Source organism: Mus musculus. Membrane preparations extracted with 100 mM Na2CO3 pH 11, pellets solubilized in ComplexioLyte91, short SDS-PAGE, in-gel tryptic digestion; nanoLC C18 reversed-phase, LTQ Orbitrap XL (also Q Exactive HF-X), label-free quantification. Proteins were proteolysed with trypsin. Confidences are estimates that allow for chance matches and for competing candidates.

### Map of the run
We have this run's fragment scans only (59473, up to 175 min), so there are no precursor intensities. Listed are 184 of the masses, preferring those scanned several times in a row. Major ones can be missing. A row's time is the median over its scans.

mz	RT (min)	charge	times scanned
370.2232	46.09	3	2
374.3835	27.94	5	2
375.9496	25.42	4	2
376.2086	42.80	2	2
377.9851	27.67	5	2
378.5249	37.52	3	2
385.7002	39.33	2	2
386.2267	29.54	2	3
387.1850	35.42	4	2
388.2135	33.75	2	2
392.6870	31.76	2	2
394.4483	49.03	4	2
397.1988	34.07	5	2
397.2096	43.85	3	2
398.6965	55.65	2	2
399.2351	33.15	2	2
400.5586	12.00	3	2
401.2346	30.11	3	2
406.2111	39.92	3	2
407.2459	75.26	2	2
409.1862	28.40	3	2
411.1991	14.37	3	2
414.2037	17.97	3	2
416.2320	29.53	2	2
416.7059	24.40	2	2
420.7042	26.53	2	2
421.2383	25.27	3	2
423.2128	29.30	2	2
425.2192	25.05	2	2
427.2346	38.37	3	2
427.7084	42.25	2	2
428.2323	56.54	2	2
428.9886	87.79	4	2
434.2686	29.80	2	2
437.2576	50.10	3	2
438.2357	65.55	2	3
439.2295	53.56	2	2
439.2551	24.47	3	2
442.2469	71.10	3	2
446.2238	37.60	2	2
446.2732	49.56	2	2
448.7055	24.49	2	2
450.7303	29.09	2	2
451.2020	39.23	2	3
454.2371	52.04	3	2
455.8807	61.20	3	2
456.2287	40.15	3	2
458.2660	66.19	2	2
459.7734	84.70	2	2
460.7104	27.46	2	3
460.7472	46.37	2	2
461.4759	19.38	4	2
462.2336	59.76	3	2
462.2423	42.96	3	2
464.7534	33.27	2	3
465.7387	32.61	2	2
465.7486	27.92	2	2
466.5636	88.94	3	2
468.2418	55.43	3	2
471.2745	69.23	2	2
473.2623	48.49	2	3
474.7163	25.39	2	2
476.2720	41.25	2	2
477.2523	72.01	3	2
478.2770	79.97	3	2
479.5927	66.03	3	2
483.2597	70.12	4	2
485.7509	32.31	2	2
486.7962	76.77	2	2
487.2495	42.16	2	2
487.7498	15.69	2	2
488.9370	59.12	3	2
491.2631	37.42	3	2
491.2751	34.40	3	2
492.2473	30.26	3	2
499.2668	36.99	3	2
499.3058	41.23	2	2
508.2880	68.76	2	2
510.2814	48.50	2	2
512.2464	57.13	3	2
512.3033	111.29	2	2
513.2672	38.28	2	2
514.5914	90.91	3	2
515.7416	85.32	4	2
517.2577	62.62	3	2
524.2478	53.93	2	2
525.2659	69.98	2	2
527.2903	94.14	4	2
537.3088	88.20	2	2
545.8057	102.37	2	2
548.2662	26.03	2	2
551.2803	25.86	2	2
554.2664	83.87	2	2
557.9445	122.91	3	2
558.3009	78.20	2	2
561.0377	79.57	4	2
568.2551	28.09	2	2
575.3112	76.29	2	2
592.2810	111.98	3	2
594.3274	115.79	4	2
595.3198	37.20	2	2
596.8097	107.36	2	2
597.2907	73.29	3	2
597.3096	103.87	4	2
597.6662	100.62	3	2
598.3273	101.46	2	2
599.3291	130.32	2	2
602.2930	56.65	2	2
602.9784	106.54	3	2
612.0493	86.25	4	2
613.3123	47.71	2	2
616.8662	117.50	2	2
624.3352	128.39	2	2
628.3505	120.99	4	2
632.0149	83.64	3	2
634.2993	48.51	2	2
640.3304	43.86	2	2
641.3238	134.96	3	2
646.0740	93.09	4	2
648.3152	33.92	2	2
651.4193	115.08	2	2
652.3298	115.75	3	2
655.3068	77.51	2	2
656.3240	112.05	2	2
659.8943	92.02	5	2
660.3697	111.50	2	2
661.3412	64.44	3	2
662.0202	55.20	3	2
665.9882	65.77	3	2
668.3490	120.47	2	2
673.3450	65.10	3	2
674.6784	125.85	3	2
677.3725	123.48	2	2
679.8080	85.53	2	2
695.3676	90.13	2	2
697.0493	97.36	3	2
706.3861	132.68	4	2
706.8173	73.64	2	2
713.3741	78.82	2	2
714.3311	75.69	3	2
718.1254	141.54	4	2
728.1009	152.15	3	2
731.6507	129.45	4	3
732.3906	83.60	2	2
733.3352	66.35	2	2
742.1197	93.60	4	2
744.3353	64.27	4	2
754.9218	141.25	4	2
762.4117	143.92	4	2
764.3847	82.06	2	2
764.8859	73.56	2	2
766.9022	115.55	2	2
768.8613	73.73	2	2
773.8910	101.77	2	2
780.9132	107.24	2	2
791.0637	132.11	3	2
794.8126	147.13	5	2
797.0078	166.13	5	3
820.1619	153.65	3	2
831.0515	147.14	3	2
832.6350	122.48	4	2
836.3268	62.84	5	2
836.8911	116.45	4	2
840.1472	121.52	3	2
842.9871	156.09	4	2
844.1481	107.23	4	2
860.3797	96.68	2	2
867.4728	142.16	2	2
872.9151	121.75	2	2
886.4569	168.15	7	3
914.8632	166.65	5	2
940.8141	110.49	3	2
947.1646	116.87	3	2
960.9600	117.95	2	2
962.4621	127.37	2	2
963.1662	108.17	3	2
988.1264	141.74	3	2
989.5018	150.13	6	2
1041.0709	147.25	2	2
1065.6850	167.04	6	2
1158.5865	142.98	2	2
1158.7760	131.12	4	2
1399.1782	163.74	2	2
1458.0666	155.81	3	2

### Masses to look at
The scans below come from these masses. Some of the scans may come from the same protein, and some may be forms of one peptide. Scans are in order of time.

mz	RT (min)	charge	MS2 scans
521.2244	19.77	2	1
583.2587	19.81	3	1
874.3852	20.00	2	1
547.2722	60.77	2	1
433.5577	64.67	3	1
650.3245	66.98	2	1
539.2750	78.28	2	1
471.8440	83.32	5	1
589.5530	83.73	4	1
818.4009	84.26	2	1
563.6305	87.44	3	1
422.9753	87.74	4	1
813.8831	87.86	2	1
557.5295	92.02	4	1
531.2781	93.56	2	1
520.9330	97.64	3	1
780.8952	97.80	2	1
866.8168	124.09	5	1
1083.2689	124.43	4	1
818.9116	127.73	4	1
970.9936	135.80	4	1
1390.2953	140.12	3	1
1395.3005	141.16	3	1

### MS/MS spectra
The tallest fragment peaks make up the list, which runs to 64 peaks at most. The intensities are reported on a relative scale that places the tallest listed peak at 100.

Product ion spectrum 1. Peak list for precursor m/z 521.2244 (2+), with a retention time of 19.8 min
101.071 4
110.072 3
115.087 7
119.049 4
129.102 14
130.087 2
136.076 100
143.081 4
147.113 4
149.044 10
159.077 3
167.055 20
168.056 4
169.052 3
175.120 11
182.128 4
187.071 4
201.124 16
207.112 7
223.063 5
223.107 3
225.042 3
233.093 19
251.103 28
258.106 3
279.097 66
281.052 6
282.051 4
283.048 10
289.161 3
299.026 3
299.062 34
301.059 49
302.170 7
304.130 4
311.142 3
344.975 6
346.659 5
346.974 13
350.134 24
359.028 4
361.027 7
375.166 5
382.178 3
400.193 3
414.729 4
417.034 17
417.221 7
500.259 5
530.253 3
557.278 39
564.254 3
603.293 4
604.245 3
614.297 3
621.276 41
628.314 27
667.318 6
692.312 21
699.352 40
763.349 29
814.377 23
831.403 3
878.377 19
Identified fragments: 175.12 y1, 289.16 y2, 417.22 y3, 564.25 y4, 621.28 y5, 311.14 y5^2+, 692.31 y6, 346.66 y6^2+, 763.35 y7, 382.18 y7^2+, 878.38 y8, 279.10 b2, 350.13 b3, 400.19 y3-17, 500.26 y4-64, 557.28 y5-64, 604.25 y5-17, 628.31 y6-64, 699.35 y7-64, 814.38 y8-64, 251.10 a2, 115.09 int AA-28, 143.08 int AA, 159.08 int DA-28, 187.07 int DA, 258.11 int DAA, 101.07 imm Q, 136.08 imm Y
Proposed peptide: YDAAGM[+15.9949]QNR
Estimated confidence: secure, 99%
Source protein: Broad substrate specificity ATP-binding cassette transporter ABCG2 (Abcg2, Q7TMS5)

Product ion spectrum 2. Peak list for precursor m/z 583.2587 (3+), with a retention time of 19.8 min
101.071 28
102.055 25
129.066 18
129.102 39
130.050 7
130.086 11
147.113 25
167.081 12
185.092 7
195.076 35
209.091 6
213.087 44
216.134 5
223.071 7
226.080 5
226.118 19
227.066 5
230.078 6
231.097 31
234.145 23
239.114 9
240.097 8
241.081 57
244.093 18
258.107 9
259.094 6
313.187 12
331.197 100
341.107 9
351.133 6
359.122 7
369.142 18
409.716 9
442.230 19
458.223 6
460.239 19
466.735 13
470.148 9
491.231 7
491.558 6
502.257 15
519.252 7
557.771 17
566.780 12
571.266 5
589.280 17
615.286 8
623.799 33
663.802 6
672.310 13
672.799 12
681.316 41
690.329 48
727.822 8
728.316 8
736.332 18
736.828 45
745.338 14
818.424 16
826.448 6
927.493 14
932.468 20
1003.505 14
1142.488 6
Identified fragments: 147.11 y1, 234.15 y2, 331.20 y3, 460.24 y4, 589.28 y5, 690.33 y6, 818.42 y7, 409.72 y7^2+, 932.47 y8, 466.74 y8^2+, 1003.51 y9, 502.26 y9^2+, 566.78 y10^2+, 623.80 y11^2+, 681.32 y12^2+, 745.34 y13^2+, 259.09 b2, 129.10 y1-18, 130.09 y1-17, 216.13 y2-18, 313.19 y3-18, 442.23 y4-18, 571.27 y5-18, 458.22 y8-17^2+, 557.77 y10-18^2+, 615.29 y11-17^2+, 672.80 y12-17^2+, 736.33 y13-18^2+, 736.83 y13-17^2+, 241.08 b2-18, 369.14 b3-18, 102.06 a1, 231.10 a2, 167.08 int PS-18, 185.09 int PS, 230.08 int DN, 240.10 int EQ-18, 244.09 int QD, 258.11 int EQ, 341.11 int DNE-18, 359.12 int DNE, 101.07 imm Q
Proposed peptide: EEQDNEANKTEEPSK
Estimated confidence: secure, 99%
Source protein: Broad substrate specificity ATP-binding cassette transporter ABCG2 (Abcg2, Q7TMS5)

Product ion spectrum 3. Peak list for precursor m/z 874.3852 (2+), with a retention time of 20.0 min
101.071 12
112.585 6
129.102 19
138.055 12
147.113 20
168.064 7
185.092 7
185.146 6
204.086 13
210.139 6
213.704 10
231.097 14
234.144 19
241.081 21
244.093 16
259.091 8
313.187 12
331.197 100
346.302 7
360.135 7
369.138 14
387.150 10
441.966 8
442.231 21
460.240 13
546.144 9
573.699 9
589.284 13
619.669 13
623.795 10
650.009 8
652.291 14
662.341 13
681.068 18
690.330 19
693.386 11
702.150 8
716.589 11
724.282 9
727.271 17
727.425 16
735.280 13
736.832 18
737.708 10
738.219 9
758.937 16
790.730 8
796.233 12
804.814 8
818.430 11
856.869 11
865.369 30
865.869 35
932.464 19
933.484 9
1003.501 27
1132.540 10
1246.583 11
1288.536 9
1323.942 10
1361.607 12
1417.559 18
Same neutral mass as scan 2, at another charge and at about the same time. The peaks in common include that scan's y3, y4, y5, y6, y7, y8, y9 and y11^2+.
Identified fragments: 147.11 y1, 234.14 y2, 331.20 y3, 460.24 y4, 589.28 y5, 690.33 y6, 818.43 y7, 932.46 y8, 1003.50 y9, 1132.54 y10, 1246.58 y11, 623.80 y11^2+, 1361.61 y12, 259.09 b2, 387.15 b3, 1288.54 b11, 1417.56 b12, 129.10 y1-18, 313.19 y3-18, 442.23 y4-18, 736.83 y13-17^2+, 241.08 b2-18, 369.14 b3-18, 231.10 a2, 865.37 precursor-18^2+, 865.87 precursor-17^2+, 185.09 int PS, 244.09 int QD, 101.07 imm Q
Proposed peptide: EEQDNEANKTEEPSK
Estimated confidence: secure, 99%
Source protein: Broad substrate specificity ATP-binding cassette transporter ABCG2 (Abcg2, Q7TMS5)

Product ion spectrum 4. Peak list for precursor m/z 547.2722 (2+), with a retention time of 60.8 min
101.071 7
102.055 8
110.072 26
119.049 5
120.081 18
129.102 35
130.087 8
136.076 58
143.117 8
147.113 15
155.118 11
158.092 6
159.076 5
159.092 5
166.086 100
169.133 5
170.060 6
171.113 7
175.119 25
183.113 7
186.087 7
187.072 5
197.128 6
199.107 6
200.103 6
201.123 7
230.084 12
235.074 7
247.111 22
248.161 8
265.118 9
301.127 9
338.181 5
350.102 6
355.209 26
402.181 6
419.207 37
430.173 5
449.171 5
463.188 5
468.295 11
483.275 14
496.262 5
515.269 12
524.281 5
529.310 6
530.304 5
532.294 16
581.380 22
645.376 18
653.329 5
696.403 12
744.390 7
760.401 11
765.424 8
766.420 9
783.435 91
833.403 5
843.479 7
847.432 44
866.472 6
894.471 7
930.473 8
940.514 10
Identified fragments: 175.12 y1, 419.21 y3, 532.29 y4, 645.38 y5, 760.40 y6, 847.43 y7, 247.11 b2, 449.17 b4, 158.09 y1-17, 355.21 y3-64, 402.18 y3-17, 468.30 y4-64, 515.27 y4-17, 581.38 y5-64, 696.40 y6-64, 783.44 y7-64, 930.47 y8-64, 183.11 b2-64, 350.10 int M[+15.9949]SD, 463.19 int M[+15.9949]SDL
Proposed peptide: VM[+15.9949]SDLLPM[+15.9949]R
Estimated confidence: secure, 99%
Source protein: Broad substrate specificity ATP-binding cassette transporter ABCG2 (Abcg2, Q7TMS5)

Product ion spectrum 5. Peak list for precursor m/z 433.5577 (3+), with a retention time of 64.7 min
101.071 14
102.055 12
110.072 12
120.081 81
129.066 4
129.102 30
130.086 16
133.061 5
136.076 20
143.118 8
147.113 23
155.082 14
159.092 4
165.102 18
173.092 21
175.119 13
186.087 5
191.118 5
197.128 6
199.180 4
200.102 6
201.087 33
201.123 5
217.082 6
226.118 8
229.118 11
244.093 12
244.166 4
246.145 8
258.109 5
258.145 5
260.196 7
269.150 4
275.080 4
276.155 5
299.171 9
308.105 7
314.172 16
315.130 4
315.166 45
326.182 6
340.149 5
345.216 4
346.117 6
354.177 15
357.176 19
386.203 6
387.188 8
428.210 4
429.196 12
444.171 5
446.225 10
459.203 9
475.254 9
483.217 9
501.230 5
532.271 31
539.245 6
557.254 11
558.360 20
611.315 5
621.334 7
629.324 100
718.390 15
Identified fragments: 147.11 y1, 276.16 y2, 475.25 y4, 532.27 y5, 629.32 y6, 315.17 y6^2+, 201.09 b2, 314.17 b3, 429.20 b4, 557.25 b5, 129.10 y1-18, 130.09 y1-17, 258.15 y2-18, 386.20 y3-18, 387.19 y3-17, 611.32 y6-18, 539.25 b5-18, 173.09 a2, 129.07 int GA, 155.08 int PG, 200.10 int AQ, 201.12 int LD-28, 226.12 int PGA, 229.12 int LD, 244.09 int DQ, 258.11 int QE, 354.18 int PGAQ, 357.18 int LDQ, 483.22 int PGAQE, 101.07 imm Q, 102.06 imm E
Proposed peptide: AELDQLPGAQEK
Estimated confidence: secure, 99%
Source protein: Broad substrate specificity ATP-binding cassette transporter ABCG2 (Abcg2, Q7TMS5)

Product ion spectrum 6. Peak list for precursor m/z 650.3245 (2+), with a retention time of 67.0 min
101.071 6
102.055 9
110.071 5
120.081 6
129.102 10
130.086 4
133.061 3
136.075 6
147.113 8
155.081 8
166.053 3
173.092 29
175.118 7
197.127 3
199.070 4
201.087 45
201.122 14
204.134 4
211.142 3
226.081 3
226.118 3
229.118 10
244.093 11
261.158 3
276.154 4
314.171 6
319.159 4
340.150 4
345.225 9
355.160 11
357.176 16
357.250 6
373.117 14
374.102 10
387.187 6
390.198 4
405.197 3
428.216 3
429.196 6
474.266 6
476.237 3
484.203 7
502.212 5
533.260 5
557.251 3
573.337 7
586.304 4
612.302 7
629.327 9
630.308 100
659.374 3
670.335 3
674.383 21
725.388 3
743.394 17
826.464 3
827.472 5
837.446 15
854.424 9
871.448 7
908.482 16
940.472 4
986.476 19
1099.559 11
Against scan 5, this peptide measures about 0.98 Da heavier. The peaks in common include scan 5's b2, b3, b4, b5, y1 and y2. Moved by the same mass: that scan's y4 to 476.24, y5 to 533.26, y6 to 630.31.
Identified fragments: 147.11 y1, 276.15 y2, 405.20 y3, 476.24 y4, 533.26 y5, 630.31 y6, 743.39 y7, 871.45 y8, 986.48 y9, 1099.56 y10, 201.09 b2, 314.17 b3, 429.20 b4, 557.25 b5, 670.34 b6, 129.10 y1-18, 130.09 y1-17, 387.19 y3-18, 612.30 y6-18, 725.39 y7-18, 854.42 y8-17, 173.09 a2, 155.08 int PG, 201.12 int LD-28, 211.14 int LP, 226.12 int PGA, 229.12 int LD, 244.09 int DQ, 355.16 int PGAQ[+0.9840], 357.18 int LDQ, 484.20 int PGAQ[+0.9840]E, 101.07 imm Q, 102.06 imm E
Proposed peptide: AELDQLPGAQ[+0.9840]EK
Estimated confidence: secure, 99%
Source protein: Broad substrate specificity ATP-binding cassette transporter ABCG2 (Abcg2, Q7TMS5)

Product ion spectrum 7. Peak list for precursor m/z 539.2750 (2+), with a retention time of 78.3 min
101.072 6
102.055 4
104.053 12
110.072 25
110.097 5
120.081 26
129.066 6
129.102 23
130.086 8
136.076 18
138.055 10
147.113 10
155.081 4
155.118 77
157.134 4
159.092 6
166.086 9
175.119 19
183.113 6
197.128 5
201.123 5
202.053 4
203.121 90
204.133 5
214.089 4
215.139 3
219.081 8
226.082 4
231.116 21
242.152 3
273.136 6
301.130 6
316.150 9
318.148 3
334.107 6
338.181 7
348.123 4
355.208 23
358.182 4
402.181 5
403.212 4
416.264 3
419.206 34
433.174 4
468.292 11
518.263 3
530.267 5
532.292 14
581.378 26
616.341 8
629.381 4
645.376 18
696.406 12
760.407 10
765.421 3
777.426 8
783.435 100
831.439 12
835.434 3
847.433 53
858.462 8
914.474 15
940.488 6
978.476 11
Compared with scan 4, the neutral mass is about 15.99 Da lighter. Recurring here: scan 4's y1, y3, y4, y5, y6 and y7. Moved by the same mass: that scan's b2 to 231.12, b4 to 433.17.
Identified fragments: 175.12 y1, 419.21 y3, 532.29 y4, 645.38 y5, 760.41 y6, 847.43 y7, 978.48 y8, 231.12 b2, 318.15 b3, 433.17 b4, 355.21 y3-64, 402.18 y3-17, 468.29 y4-64, 581.38 y5-64, 696.41 y6-64, 783.44 y7-64, 914.47 y8-64, 203.12 a2, 530.27 precursor-18^2+, 316.15 int SDL, 334.11 int MSD, 358.18 int LPM[+15.9949], 104.05 imm M
Proposed peptide: VMSDLLPM[+15.9949]R
Estimated confidence: secure, 99%
Source protein: Broad substrate specificity ATP-binding cassette transporter ABCG2 (Abcg2, Q7TMS5)

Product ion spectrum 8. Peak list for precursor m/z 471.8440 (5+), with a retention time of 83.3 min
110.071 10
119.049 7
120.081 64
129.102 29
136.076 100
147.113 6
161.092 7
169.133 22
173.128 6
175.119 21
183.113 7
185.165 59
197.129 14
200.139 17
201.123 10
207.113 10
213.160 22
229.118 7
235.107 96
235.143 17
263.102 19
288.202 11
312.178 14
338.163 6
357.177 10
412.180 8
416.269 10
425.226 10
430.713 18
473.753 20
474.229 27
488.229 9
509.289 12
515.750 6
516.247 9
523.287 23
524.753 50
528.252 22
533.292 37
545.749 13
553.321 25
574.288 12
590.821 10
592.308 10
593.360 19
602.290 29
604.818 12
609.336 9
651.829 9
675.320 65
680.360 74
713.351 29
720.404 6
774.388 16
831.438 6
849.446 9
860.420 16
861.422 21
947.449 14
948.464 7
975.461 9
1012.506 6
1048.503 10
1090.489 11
Identified fragments: 175.12 y1, 288.20 y2, 553.32 y4, 713.35 y5, 357.18 y5^2+, 860.42 y6, 430.71 y6^2+, 947.45 y7, 474.23 y7^2+, 1048.50 y8, 524.75 y8^2+, 574.29 y9^2+, 592.31 b6, 720.40 b7, 849.45 b8, 425.23 b8^2+, 473.75 b9^2+, 523.29 b10^2+, 604.82 b11^2+, 515.75 y8-18^2+, 831.44 b8-18, 169.13 int PV-28, 173.13 int VT-28, 183.11 int VT-18, 197.13 int PV, 201.12 int VT, 207.11 int SF-28, 235.11 int SF, 110.07 imm H, 120.08 imm F, 136.08 imm Y
Proposed peptide: KGTSAFKEPVYVTSFC[+57.0215]HQLR
Estimated confidence: secure, 99%
Source protein: Broad substrate specificity ATP-binding cassette transporter ABCG2 (Abcg2, Q7TMS5)
Probable co-eluting peptide: IVLDNSVFSEHR/3 at m/z 472.58, with 213.16 b2, 312.18 y2, 528.25 y4, 675.32 y5, 774.39 y6, 861.42 y7, 975.46 y8, 1090.49 y9

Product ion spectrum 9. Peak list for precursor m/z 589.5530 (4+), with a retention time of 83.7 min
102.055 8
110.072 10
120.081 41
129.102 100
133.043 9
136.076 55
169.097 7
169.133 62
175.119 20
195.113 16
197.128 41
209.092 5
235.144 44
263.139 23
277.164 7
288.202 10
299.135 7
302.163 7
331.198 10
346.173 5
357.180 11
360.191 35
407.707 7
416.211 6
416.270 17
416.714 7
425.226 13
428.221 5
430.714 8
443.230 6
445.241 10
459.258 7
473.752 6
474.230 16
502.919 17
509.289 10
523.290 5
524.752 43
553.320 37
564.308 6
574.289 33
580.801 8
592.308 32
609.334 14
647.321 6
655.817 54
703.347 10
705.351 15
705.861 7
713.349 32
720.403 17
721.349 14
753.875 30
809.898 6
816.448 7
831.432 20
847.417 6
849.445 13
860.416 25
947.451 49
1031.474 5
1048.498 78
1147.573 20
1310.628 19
Same neutral mass as scan 8, at another charge and at about the same time. Recurring here: that scan's y5^2+, y6, y6^2+, y7, y7^2+, y8, y8^2+ and y9^2+.
Identified fragments: 175.12 y1, 288.20 y2, 553.32 y4, 277.16 y4^2+, 713.35 y5, 357.18 y5^2+, 860.42 y6, 430.71 y6^2+, 947.45 y7, 474.23 y7^2+, 1048.50 y8, 524.75 y8^2+, 1147.57 y9, 574.29 y9^2+, 1310.63 y10, 655.82 y10^2+, 705.35 y11^2+, 753.88 y12^2+, 502.92 y12^3+, 445.24 b5, 592.31 b6, 720.40 b7, 849.45 b8, 425.23 b8^2+, 473.75 b9^2+, 523.29 b10^2+, 647.32 b17^3+, 1031.47 y8-17, 169.10 b2-17, 831.43 b8-18, 416.71 b8-17^2+, 169.13 int PV-28, 197.13 int PV, 235.14 int VY-28, 263.14 int VY, 360.19 int PVY, 459.26 int PVYV, 102.06 imm E, 110.07 imm H, 120.08 imm F, 133.04 imm C(cam), 136.08 imm Y
Proposed peptide: KGTSAFKEPVYVTSFC[+57.0215]HQLR
Estimated confidence: secure, 99%
Source protein: Broad substrate specificity ATP-binding cassette transporter ABCG2 (Abcg2, Q7TMS5)

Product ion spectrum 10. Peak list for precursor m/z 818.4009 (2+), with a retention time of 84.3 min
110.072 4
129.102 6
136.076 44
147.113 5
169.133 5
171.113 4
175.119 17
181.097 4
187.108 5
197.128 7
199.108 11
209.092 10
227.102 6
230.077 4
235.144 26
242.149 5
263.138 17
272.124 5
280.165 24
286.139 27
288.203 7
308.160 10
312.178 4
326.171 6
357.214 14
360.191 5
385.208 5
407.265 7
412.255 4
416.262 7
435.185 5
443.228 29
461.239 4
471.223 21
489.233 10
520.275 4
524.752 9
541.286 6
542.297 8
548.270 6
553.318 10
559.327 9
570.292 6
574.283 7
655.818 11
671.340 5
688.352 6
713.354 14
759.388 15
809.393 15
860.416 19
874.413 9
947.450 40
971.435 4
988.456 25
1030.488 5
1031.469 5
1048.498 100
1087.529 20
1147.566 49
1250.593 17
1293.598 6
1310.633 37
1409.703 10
Against scan 9, this peptide measures about 719.40 Da lighter. The peaks in common include scan 9's y6, y7, y8, y8^2+, y9, y9^2+, y10 and y10^2+.
Identified fragments: 175.12 y1, 288.20 y2, 416.26 y3, 553.32 y4, 713.35 y5, 860.42 y6, 947.45 y7, 1048.50 y8, 524.75 y8^2+, 1147.57 y9, 574.28 y9^2+, 1310.63 y10, 655.82 y10^2+, 1409.70 y11, 227.10 b2, 326.17 b3, 489.23 b4, 1030.49 y8-18, 1031.47 y8-17, 1293.60 y10-17, 209.09 b2-18, 308.16 b3-18, 471.22 b4-18, 570.29 b5-18, 671.34 b6-18, 199.11 a2, 461.24 a4, 809.39 precursor-18^2+, 169.13 int PV-28, 197.13 int PV, 235.14 int VY-28, 242.15 int QL, 263.14 int VY, 360.19 int PVY, 110.07 imm H, 136.08 imm Y
Proposed peptide: EPVYVTSFC[+57.0215]HQLR
Estimated confidence: secure, 99%
Source protein: Broad substrate specificity ATP-binding cassette transporter ABCG2 (Abcg2, Q7TMS5)

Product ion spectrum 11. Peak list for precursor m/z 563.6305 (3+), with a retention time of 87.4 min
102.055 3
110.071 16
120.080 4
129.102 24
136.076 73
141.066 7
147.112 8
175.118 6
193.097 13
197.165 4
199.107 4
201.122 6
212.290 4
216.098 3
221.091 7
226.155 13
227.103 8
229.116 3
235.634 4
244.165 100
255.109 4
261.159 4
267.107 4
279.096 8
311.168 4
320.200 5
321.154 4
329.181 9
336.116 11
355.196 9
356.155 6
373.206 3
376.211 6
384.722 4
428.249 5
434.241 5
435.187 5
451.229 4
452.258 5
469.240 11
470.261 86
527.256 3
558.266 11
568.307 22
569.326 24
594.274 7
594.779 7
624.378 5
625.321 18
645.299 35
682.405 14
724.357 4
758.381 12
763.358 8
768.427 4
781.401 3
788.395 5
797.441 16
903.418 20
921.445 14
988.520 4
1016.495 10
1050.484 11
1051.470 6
Identified fragments: 175.12 y1, 558.27 y4, 645.30 y5, 758.38 y6, 921.45 y7, 1050.48 y8, 594.27 y9^2+, 724.36 y11^2+, 320.20 b5^2+, 768.43 b6, 384.72 b6^2+, 321.15 y2-17, 376.21 b6-17^2+, 527.26 int FIHE, 102.06 imm E, 110.07 imm H, 120.08 imm F, 136.08 imm Y, 594.78 y9^2+ isotope
Proposed peptide: KLFIHEYISGYYR
Estimated confidence: secure, 99%
Source protein: Broad substrate specificity ATP-binding cassette transporter ABCG2 (Abcg2, Q7TMS5)

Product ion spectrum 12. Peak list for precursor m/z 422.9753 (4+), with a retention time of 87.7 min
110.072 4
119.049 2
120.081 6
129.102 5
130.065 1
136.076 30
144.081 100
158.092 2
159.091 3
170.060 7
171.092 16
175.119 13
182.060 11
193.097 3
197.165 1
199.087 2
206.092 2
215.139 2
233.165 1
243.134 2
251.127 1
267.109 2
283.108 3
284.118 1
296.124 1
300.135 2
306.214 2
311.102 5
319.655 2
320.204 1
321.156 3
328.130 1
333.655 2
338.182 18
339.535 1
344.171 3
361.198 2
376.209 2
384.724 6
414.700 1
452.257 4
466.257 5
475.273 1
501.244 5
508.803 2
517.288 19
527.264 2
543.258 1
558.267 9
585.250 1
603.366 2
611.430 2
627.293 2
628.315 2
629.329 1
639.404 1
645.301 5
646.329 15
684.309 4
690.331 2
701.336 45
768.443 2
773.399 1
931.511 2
Same neutral mass as scan 11, at another charge and at about the same time. Shared peaks include scan 11's b5^2+, b6, b6^2+, y1, y4 and y5.
Identified fragments: 175.12 y1, 338.18 y2, 501.24 y3, 251.13 y3^2+, 558.27 y4, 645.30 y5, 639.40 b5, 320.20 b5^2+, 768.44 b6, 384.72 b6^2+, 931.51 b7, 466.26 b7^2+, 158.09 y1-17, 321.16 y2-17, 627.29 y5-18, 376.21 b6-17^2+, 527.26 int FIHE, 543.26 int IHEY, 110.07 imm H, 120.08 imm F, 136.08 imm Y
Proposed peptide: KLFIHEYISGYYR
Estimated confidence: secure, 99%
Source protein: Broad substrate specificity ATP-binding cassette transporter ABCG2 (Abcg2, Q7TMS5)

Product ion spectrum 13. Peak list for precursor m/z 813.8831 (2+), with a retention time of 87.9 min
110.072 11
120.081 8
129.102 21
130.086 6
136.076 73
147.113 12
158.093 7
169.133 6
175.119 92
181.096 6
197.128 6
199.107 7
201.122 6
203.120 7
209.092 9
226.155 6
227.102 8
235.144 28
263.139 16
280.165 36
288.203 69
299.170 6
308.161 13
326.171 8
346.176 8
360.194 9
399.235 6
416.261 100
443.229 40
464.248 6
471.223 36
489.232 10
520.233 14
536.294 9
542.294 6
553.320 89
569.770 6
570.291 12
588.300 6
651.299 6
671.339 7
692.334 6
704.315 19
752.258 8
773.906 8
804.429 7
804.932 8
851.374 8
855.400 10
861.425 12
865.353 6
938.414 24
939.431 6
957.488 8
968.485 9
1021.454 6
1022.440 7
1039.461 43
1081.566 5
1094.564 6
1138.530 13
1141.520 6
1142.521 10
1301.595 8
Relative to scan 10, this peptide measures about 9.04 Da lighter. The peaks in common include that scan's b2, b3, b4, y1, y2, y3 and y4. Moved by the same mass, divided by the ion's charge: scan 10's y5 to 704.32, y7 to 938.41, y8 to 1039.46, y8^2+ to 520.23, y9 to 1138.53.
Identified fragments: 175.12 y1, 288.20 y2, 416.26 y3, 553.32 y4, 704.32 y5, 938.41 y7, 1039.46 y8, 520.23 y8^2+, 1138.53 y9, 569.77 y9^2+, 1301.60 y10, 651.30 y10^2+, 227.10 b2, 326.17 b3, 489.23 b4, 588.30 b5, 158.09 y1-17, 399.24 y3-17, 536.29 y4-17, 1021.45 y8-18, 1022.44 y8-17, 209.09 b2-18, 308.16 b3-18, 471.22 b4-18, 570.29 b5-18, 671.34 b6-18, 199.11 a2, 169.13 int PV-28, 197.13 int PV, 201.12 int VT, 235.14 int VY-28, 263.14 int VY, 360.19 int PVY, 110.07 imm H, 120.08 imm F, 136.08 imm Y
Proposed peptide: EPVYVTSFC[+47.9847]HQLR
Estimated confidence: probable, 90%
Source protein: Broad substrate specificity ATP-binding cassette transporter ABCG2 (Abcg2, Q7TMS5)

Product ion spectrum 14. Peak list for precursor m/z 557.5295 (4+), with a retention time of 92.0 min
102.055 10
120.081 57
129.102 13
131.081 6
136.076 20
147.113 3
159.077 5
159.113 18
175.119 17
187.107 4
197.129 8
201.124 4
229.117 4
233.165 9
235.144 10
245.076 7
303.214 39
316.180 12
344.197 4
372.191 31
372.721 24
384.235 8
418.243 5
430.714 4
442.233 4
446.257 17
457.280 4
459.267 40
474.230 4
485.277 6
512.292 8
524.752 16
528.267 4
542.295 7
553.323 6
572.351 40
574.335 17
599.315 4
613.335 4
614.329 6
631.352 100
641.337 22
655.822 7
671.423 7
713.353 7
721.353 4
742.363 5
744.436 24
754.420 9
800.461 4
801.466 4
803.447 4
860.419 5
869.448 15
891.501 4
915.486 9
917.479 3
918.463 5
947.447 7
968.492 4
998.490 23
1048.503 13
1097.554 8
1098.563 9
Compared with scan 9, the neutral mass is about 128.09 Da lighter. Recurring here: that scan's y5, y6, y6^2+, y7, y7^2+, y8, y8^2+ and y10^2+. Moved by the same mass: scan 9's b8 to 721.35 (b7 here).
Identified fragments: 175.12 y1, 553.32 y4, 713.35 y5, 860.42 y6, 430.71 y6^2+, 947.45 y7, 474.23 y7^2+, 1048.50 y8, 524.75 y8^2+, 655.82 y10^2+, 159.08 b2, 721.35 b7, 917.48 b9, 131.08 a2, 102.06 imm E, 120.08 imm F, 136.08 imm Y
Proposed peptide: GTSAFKEPVYVTSFC[+57.0215]HQLR
Estimated confidence: secure, 99%
Source protein: Broad substrate specificity ATP-binding cassette transporter ABCG2 (Abcg2, Q7TMS5)

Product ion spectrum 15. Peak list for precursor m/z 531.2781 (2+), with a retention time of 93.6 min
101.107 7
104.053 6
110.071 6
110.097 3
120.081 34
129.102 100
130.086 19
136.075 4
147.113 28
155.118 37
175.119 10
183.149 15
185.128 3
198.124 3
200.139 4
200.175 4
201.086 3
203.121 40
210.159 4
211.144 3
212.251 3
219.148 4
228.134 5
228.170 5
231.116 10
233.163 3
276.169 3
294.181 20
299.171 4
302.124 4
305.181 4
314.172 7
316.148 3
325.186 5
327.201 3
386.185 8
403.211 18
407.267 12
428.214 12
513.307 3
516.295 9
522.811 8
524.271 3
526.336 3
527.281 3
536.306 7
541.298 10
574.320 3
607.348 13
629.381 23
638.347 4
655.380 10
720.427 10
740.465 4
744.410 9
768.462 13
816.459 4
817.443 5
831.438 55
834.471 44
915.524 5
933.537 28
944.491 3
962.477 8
Against scan 7, this peptide measures about 15.99 Da lighter. Recurring here: that scan's b2 and y1. Shifted by that mass: scan 7's y3 to 403.21, y4 to 516.30, y5 to 629.38, y6 to 744.41, y7 to 831.44.
Identified fragments: 175.12 y1, 403.21 y3, 516.30 y4, 629.38 y5, 744.41 y6, 831.44 y7, 962.48 y8, 231.12 b2, 386.19 y3-17, 203.12 a2, 316.15 int SDL, 104.05 imm M
Proposed peptide: VMSDLLPMR
Estimated confidence: secure, 99%
Source protein: Broad substrate specificity ATP-binding cassette transporter ABCG2 (Abcg2, Q7TMS5)

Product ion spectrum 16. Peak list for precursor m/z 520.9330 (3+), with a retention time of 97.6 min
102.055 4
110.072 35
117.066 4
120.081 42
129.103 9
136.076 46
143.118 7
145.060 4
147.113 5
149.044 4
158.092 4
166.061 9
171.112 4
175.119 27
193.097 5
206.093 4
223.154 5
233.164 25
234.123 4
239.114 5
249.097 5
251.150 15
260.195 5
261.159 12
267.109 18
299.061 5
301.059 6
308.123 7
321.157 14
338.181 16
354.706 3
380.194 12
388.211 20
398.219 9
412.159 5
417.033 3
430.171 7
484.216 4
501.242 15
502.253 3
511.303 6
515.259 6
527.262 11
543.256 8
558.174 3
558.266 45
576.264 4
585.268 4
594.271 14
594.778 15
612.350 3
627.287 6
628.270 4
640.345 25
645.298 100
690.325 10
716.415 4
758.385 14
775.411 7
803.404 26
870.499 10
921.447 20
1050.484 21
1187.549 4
Compared with scan 11, the neutral mass is about 128.09 Da lighter. The peaks in common include scan 11's y1, y4, y5, y6, y7, y8 and y9^2+. Moved by the same mass: scan 11's b6 to 640.35 (b5 here).
Identified fragments: 175.12 y1, 338.18 y2, 501.24 y3, 558.27 y4, 645.30 y5, 758.39 y6, 921.45 y7, 1050.48 y8, 1187.55 y9, 594.27 y9^2+, 261.16 b2, 511.30 b4, 640.35 b5, 803.40 b6, 158.09 y1-17, 321.16 y2-17, 484.22 y3-17, 627.29 y5-18, 628.27 y5-17, 585.27 y9-18^2+, 233.16 a2, 612.35 a5, 775.41 a6, 515.26 precursor-17^3+, 117.07 int SG-28, 145.06 int SG, 223.15 int IH-28, 239.11 int HE-28, 249.10 int HE-18, 251.15 int IH, 267.11 int HE, 308.12 int SGY, 380.19 int IHE, 398.22 int FIH, 412.16 int HEY-18, 430.17 int HEY, 527.26 int FIHE, 543.26 int IHEY, 102.06 imm E, 110.07 imm H, 120.08 imm F, 136.08 imm Y, 594.78 y9^2+ isotope
Proposed peptide: LFIHEYISGYYR
Estimated confidence: secure, 99%
Source protein: Broad substrate specificity ATP-binding cassette transporter ABCG2 (Abcg2, Q7TMS5)

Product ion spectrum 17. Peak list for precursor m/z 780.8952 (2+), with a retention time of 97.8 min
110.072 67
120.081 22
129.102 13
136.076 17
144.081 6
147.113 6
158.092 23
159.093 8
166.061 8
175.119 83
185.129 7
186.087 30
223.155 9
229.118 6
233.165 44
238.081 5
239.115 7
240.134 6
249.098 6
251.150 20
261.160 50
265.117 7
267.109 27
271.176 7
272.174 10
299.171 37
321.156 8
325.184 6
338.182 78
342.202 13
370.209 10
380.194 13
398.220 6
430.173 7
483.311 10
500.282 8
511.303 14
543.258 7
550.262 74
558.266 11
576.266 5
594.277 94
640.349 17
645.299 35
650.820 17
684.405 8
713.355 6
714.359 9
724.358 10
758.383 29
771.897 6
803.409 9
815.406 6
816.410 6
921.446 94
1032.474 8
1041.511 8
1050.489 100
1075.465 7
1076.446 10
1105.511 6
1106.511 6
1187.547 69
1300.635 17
Same neutral mass as scan 16, at another charge and at about the same time. Recurring here: that scan's y2, y4, y5, y6, y7, y8, y9 and y9^2+.
Identified fragments: 175.12 y1, 338.18 y2, 558.27 y4, 645.30 y5, 758.38 y6, 921.45 y7, 1050.49 y8, 1187.55 y9, 594.28 y9^2+, 1300.64 y10, 650.82 y10^2+, 724.36 y11^2+, 261.16 b2, 511.30 b4, 640.35 b5, 803.41 b6, 158.09 y1-17, 321.16 y2-17, 1032.47 y8-18, 233.17 a2, 483.31 a4, 771.90 precursor-18^2+, 223.16 int IH-28, 239.12 int HE-28, 249.10 int HE-18, 251.15 int IH, 267.11 int HE, 380.19 int IHE, 398.22 int FIH, 430.17 int HEY, 543.26 int IHEY, 110.07 imm H, 120.08 imm F, 136.08 imm Y
Proposed peptide: LFIHEYISGYYR
Estimated confidence: secure, 99%
Source protein: Broad substrate specificity ATP-binding cassette transporter ABCG2 (Abcg2, Q7TMS5)

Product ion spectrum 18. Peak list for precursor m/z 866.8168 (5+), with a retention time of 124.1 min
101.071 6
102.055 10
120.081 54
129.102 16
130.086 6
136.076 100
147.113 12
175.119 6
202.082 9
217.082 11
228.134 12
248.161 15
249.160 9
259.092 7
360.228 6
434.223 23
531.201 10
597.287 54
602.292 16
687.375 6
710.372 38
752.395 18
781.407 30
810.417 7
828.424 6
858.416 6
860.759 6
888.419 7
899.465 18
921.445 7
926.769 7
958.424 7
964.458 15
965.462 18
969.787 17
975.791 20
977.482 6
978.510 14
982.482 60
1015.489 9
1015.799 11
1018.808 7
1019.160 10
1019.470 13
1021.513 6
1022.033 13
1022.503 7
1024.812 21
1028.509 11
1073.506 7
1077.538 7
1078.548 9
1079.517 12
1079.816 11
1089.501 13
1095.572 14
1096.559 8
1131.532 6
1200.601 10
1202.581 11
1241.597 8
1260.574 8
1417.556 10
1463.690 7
Identified fragments: 147.11 y1, 248.16 y2, 434.22 y4, 597.29 y5, 710.37 y6, 781.41 y7, 982.48 y9, 1095.57 y10, 259.09 b2, 975.79 b26^3+, 1024.81 b27^3+, 129.10 y1-18, 130.09 y1-17, 965.46 y9-17, 1078.55 y10-17, 102.06 a1, 202.08 int NS, 217.08 int SE, 228.13 int NL, 101.07 imm Q, 120.08 imm F, 136.08 imm Y
Proposed peptide: EEQDNEANKTEEPSKGEKPVIENLSEFYINSAIYGETK
Estimated confidence: probable, 90%
Source protein: Broad substrate specificity ATP-binding cassette transporter ABCG2 (Abcg2, Q7TMS5)

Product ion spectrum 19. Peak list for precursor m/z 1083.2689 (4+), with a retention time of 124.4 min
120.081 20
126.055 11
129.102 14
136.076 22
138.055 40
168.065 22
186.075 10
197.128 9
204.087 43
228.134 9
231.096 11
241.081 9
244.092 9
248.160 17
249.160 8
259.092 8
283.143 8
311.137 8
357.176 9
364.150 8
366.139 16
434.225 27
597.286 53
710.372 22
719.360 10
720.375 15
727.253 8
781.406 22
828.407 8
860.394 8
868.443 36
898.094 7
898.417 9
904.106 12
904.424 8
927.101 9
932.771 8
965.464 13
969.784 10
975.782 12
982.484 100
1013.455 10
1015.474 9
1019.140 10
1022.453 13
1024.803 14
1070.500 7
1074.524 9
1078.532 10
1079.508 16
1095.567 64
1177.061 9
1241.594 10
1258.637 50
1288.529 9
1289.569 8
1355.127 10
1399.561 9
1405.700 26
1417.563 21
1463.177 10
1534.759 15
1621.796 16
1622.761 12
The same neutral mass as scan 18, in a different charge state and at about the same time. Shared peaks include scan 18's b27^3+, y2, y4, y5, y6, y7, y9 and y10.
Identified fragments: 248.16 y2, 434.23 y4, 597.29 y5, 710.37 y6, 781.41 y7, 868.44 y8, 982.48 y9, 1095.57 y10, 1258.64 y11, 1405.70 y12, 1534.76 y13, 1621.80 y14, 259.09 b2, 1288.53 b11, 1417.56 b12, 1022.45 b18^2+, 1177.06 b21^2+, 1241.59 b22^2+, 1355.13 b24^2+, 932.77 b25^3+, 1463.18 b26^2+, 975.78 b26^3+, 1024.80 b27^3+, 129.10 y1-18, 965.46 y9-17, 1078.53 y10-17, 241.08 b2-18, 727.25 b6-18, 1399.56 b12-18, 1013.46 b18-18^2+, 231.10 a2, 197.13 int PV, 228.13 int NL, 244.09 int QD, 283.14 int FY-28, 311.14 int FY, 357.18 int IEN, 364.15 int SEF, 120.08 imm F, 136.08 imm Y
Proposed peptide: EEQDNEANKTEEPSKGEKPVIENLSEFYINSAIYGETK
Estimated confidence: probable, 90%
Source protein: Broad substrate specificity ATP-binding cassette transporter ABCG2 (Abcg2, Q7TMS5)

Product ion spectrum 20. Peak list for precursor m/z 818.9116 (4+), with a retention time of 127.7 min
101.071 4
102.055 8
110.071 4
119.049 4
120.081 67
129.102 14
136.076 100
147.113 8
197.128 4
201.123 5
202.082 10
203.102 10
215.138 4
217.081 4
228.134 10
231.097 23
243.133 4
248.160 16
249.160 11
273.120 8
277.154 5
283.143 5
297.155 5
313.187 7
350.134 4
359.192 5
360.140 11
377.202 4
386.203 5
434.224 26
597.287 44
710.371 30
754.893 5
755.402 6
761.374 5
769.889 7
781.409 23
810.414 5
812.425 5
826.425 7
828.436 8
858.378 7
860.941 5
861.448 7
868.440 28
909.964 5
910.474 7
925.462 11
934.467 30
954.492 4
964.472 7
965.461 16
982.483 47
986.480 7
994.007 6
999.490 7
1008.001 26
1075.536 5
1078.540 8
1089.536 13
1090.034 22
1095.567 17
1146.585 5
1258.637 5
Against scan 19, this peptide measures about 1057.43 Da lighter. Recurring here: scan 19's y4, y5, y6, y7, y8, y9, y10 and y11. Moved by the same mass, divided by the ion's charge: that scan's b11 to 231.10 (b2 here), b12 to 360.14 (b3 here), b24^2+ to 826.43 (b15^2+ here), b26^2+ to 934.47 (b17^2+ here).
Identified fragments: 147.11 y1, 248.16 y2, 377.20 y3, 434.22 y4, 597.29 y5, 710.37 y6, 781.41 y7, 868.44 y8, 982.48 y9, 1095.57 y10, 1258.64 y11, 910.47 y24^3+, 231.10 b2, 360.14 b3, 858.38 b8, 986.48 b9, 769.89 b14^2+, 826.43 b15^2+, 934.47 b17^2+, 1008.00 b18^2+, 1089.54 b19^2+, 129.10 y1-18, 359.19 y3-18, 964.47 y9-18, 965.46 y9-17, 1078.54 y10-17, 761.37 b14-17^2+, 860.94 b16-18^2+, 925.46 b17-18^2+, 999.49 b18-17^2+, 203.10 a2, 197.13 int PV, 201.12 int LS, 202.08 int NS, 215.14 int IE-28, 217.08 int SE, 228.13 int NL, 243.13 int IE, 249.16 int YI-28, 273.12 int NSA, 277.15 int YI, 313.19 int PSK, 350.13 int YGE, 386.20 int INSA, 102.06 imm E, 120.08 imm F, 136.08 imm Y, 861.45 b16-18^2+ isotope, 1090.03 b19^2+ isotope
Proposed peptide: TEEPSKGEKPVIENLSEFYINSAIYGETK
Estimated confidence: secure, 99%
Source protein: Broad substrate specificity ATP-binding cassette transporter ABCG2 (Abcg2, Q7TMS5)

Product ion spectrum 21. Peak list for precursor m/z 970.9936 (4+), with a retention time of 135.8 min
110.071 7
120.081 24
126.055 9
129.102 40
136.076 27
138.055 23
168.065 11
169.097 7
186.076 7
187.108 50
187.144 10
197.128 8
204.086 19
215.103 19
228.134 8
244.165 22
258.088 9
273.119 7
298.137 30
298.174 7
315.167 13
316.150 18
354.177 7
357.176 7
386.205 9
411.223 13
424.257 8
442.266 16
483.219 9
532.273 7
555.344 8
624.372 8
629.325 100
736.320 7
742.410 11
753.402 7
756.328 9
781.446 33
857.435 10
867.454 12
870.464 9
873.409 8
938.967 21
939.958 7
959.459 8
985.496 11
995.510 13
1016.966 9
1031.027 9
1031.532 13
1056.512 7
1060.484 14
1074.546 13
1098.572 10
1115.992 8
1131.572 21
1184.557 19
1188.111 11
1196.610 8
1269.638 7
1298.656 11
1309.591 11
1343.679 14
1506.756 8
Identified fragments: 532.27 y5, 629.33 y6, 742.41 y7, 870.46 y8, 985.50 y9, 1098.57 y10, 1298.66 y12, 857.44 y16^2+, 938.97 y17^2+, 995.51 y18^2+, 1031.03 y19^2+, 1074.55 y20^2+, 1131.57 y21^2+, 1188.11 y22^2+, 1269.64 y23^2+, 315.17 b3, 624.37 b6, 867.45 b8, 1196.61 b11, 1343.68 b12, 1506.76 b13, 129.10 y1-18, 386.21 y3-18, 298.14 b3-17, 197.13 int PV, 228.13 int NL, 273.12 int NSA, 354.18 int PGAQ, 357.18 int IEN, 442.27 int KAEL, 483.22 int PGAQE, 120.08 imm F, 136.08 imm Y, 1031.53 y19^2+ isotope
Proposed peptide: GEKPVIENLSEFYINSAIYGETKAELDQLPGAQEK
Estimated confidence: secure, 99%
Source protein: Broad substrate specificity ATP-binding cassette transporter ABCG2 (Abcg2, Q7TMS5)

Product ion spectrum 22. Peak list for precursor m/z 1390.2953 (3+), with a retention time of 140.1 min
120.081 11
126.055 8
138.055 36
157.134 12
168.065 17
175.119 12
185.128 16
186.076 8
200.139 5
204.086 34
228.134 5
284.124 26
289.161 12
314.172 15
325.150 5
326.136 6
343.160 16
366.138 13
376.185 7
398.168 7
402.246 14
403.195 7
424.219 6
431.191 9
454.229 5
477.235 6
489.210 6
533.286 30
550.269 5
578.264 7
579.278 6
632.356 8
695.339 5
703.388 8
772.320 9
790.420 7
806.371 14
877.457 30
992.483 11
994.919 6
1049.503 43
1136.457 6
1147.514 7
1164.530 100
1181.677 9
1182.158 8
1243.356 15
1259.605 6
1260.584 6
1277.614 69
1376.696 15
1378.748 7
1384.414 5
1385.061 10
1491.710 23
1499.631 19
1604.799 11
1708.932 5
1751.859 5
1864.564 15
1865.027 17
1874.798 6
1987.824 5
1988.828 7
Identified fragments: 175.12 y1, 289.16 y2, 402.25 y3, 533.29 y4, 632.36 y5, 703.39 y6, 790.42 y7, 877.46 y8, 992.48 y9, 1049.50 y10, 1164.53 y11, 1277.61 y12, 1376.70 y13, 1491.71 y14, 1604.80 y15, 1751.86 y16, 185.13 b2, 314.17 b3, 477.24 b4, 695.34 b6, 1499.63 b13, 1987.82 b17, 1147.51 y11-17, 1259.61 y12-18, 1260.58 y12-17, 157.13 a2, 200.14 int LN-28, 228.13 int LN, 284.12 int PAD, 376.19 int FLD, 398.17 int NPAD, 431.19 int PADF, 489.21 int PYNN, 578.26 int PADFF, 120.08 imm F, 1988.83 b17 isotope
Proposed peptide: ALEYFASAGYHC[+57.0215]EPYNNPADFFLDVIN[+0.9840]GDSSAVMLNR
Estimated confidence: secure, 99%
Source protein: Broad substrate specificity ATP-binding cassette transporter ABCG2 (Abcg2, Q7TMS5)

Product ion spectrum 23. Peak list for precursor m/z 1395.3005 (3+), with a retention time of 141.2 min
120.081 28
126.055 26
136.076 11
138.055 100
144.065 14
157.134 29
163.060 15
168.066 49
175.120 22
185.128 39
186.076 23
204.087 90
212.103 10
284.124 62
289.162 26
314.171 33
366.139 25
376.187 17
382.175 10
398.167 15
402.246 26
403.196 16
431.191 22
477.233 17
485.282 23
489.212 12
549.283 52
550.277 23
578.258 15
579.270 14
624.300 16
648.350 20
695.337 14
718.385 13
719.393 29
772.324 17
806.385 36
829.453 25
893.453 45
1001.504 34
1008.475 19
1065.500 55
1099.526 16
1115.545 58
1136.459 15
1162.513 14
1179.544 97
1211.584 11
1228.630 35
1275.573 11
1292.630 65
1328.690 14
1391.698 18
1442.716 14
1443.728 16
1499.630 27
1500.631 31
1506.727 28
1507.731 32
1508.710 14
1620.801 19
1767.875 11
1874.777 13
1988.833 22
Compared with scan 22, the neutral mass is about 15.02 Da heavier. Shared peaks include scan 22's b2, b3, b4, b6, b13, y1, y2 and y3. Moved by the same mass: that scan's y11 to 1179.54, y12 to 1292.63, y13 to 1391.70, y14 to 1506.73.
Identified fragments: 175.12 y1, 289.16 y2, 402.25 y3, 549.28 y4, 648.35 y5, 719.39 y6, 893.45 y8, 1008.48 y9, 1065.50 y10, 1179.54 y11, 1292.63 y12, 1391.70 y13, 1506.73 y14, 185.13 b2, 314.17 b3, 477.23 b4, 624.30 b5, 695.34 b6, 1499.63 b13, 485.28 y4-64, 829.45 y8-64, 1001.50 y10-64, 1115.55 y11-64, 1162.51 y11-17, 1228.63 y12-64, 1442.72 y14-64, 157.13 a2, 212.10 int NP, 284.12 int PAD, 376.19 int FLD, 382.18 int YFA, 398.17 int NPAD, 431.19 int PADF, 489.21 int PYNN, 578.26 int PADFF, 120.08 imm F, 136.08 imm Y, 1443.73 y14-64 isotope, 1500.63 b13 isotope, 1507.73 y14 isotope
Proposed peptide: ALEYFASAGYHC[+57.0215]EPYNNPADFFLDVINGDSSAVM[+15.9949]LNR
Estimated confidence: secure, 99%
Source protein: Broad substrate specificity ATP-binding cassette transporter ABCG2 (Abcg2, Q7TMS5)

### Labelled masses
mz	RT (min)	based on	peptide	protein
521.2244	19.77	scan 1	YDAAGM[+15.9949]QNR	Abcg2
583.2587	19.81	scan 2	EEQDNEANKTEEPSK	Abcg2
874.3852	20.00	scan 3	EEQDNEANKTEEPSK	Abcg2
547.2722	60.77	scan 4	VM[+15.9949]SDLLPM[+15.9949]R	Abcg2
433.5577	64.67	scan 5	AELDQLPGAQEK	Abcg2
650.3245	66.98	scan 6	AELDQLPGAQ[+0.9840]EK	Abcg2
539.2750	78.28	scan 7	VMSDLLPM[+15.9949]R	Abcg2
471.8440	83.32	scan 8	KGTSAFKEPVYVTSFC[+57.0215]HQLR	Abcg2
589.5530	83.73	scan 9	KGTSAFKEPVYVTSFC[+57.0215]HQLR	Abcg2
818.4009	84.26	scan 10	EPVYVTSFC[+57.0215]HQLR	Abcg2
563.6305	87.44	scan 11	KLFIHEYISGYYR	Abcg2
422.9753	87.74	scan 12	KLFIHEYISGYYR	Abcg2
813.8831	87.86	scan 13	EPVYVTSFC[+47.9847]HQLR	Abcg2
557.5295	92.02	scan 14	GTSAFKEPVYVTSFC[+57.0215]HQLR	Abcg2
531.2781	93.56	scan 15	VMSDLLPMR	Abcg2
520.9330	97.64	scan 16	LFIHEYISGYYR	Abcg2
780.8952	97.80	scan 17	LFIHEYISGYYR	Abcg2
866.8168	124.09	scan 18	EEQDNEANKTEEPSKGEKPVIENLSEFYINSAIYGETK	Abcg2
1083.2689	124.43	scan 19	EEQDNEANKTEEPSKGEKPVIENLSEFYINSAIYGETK	Abcg2
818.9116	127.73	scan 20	TEEPSKGEKPVIENLSEFYINSAIYGETK	Abcg2
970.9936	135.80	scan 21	GEKPVIENLSEFYINSAIYGETKAELDQLPGAQEK	Abcg2
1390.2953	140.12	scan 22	ALEYFASAGYHC[+57.0215]EPYNNPADFFLDVIN[+0.9840]GDSSAVMLNR	Abcg2
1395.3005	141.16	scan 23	ALEYFASAGYHC[+57.0215]EPYNNPADFFLDVINGDSSAVM[+15.9949]LNR	Abcg2

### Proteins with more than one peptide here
- Scans 1, 2, 3, 4, 5, 6, 7, 8, 9, 10, 11, 12, 13, 14, 15, 16, 17, 18, 19, 20, 21, 22 and 23: 13 peptides of Broad substrate specificity ATP-binding cassette transporter ABCG2 (Abcg2, Q7TMS5). These scans cover residues 272-378, 418-426, 453-465 and 474-482 of its 657 residues.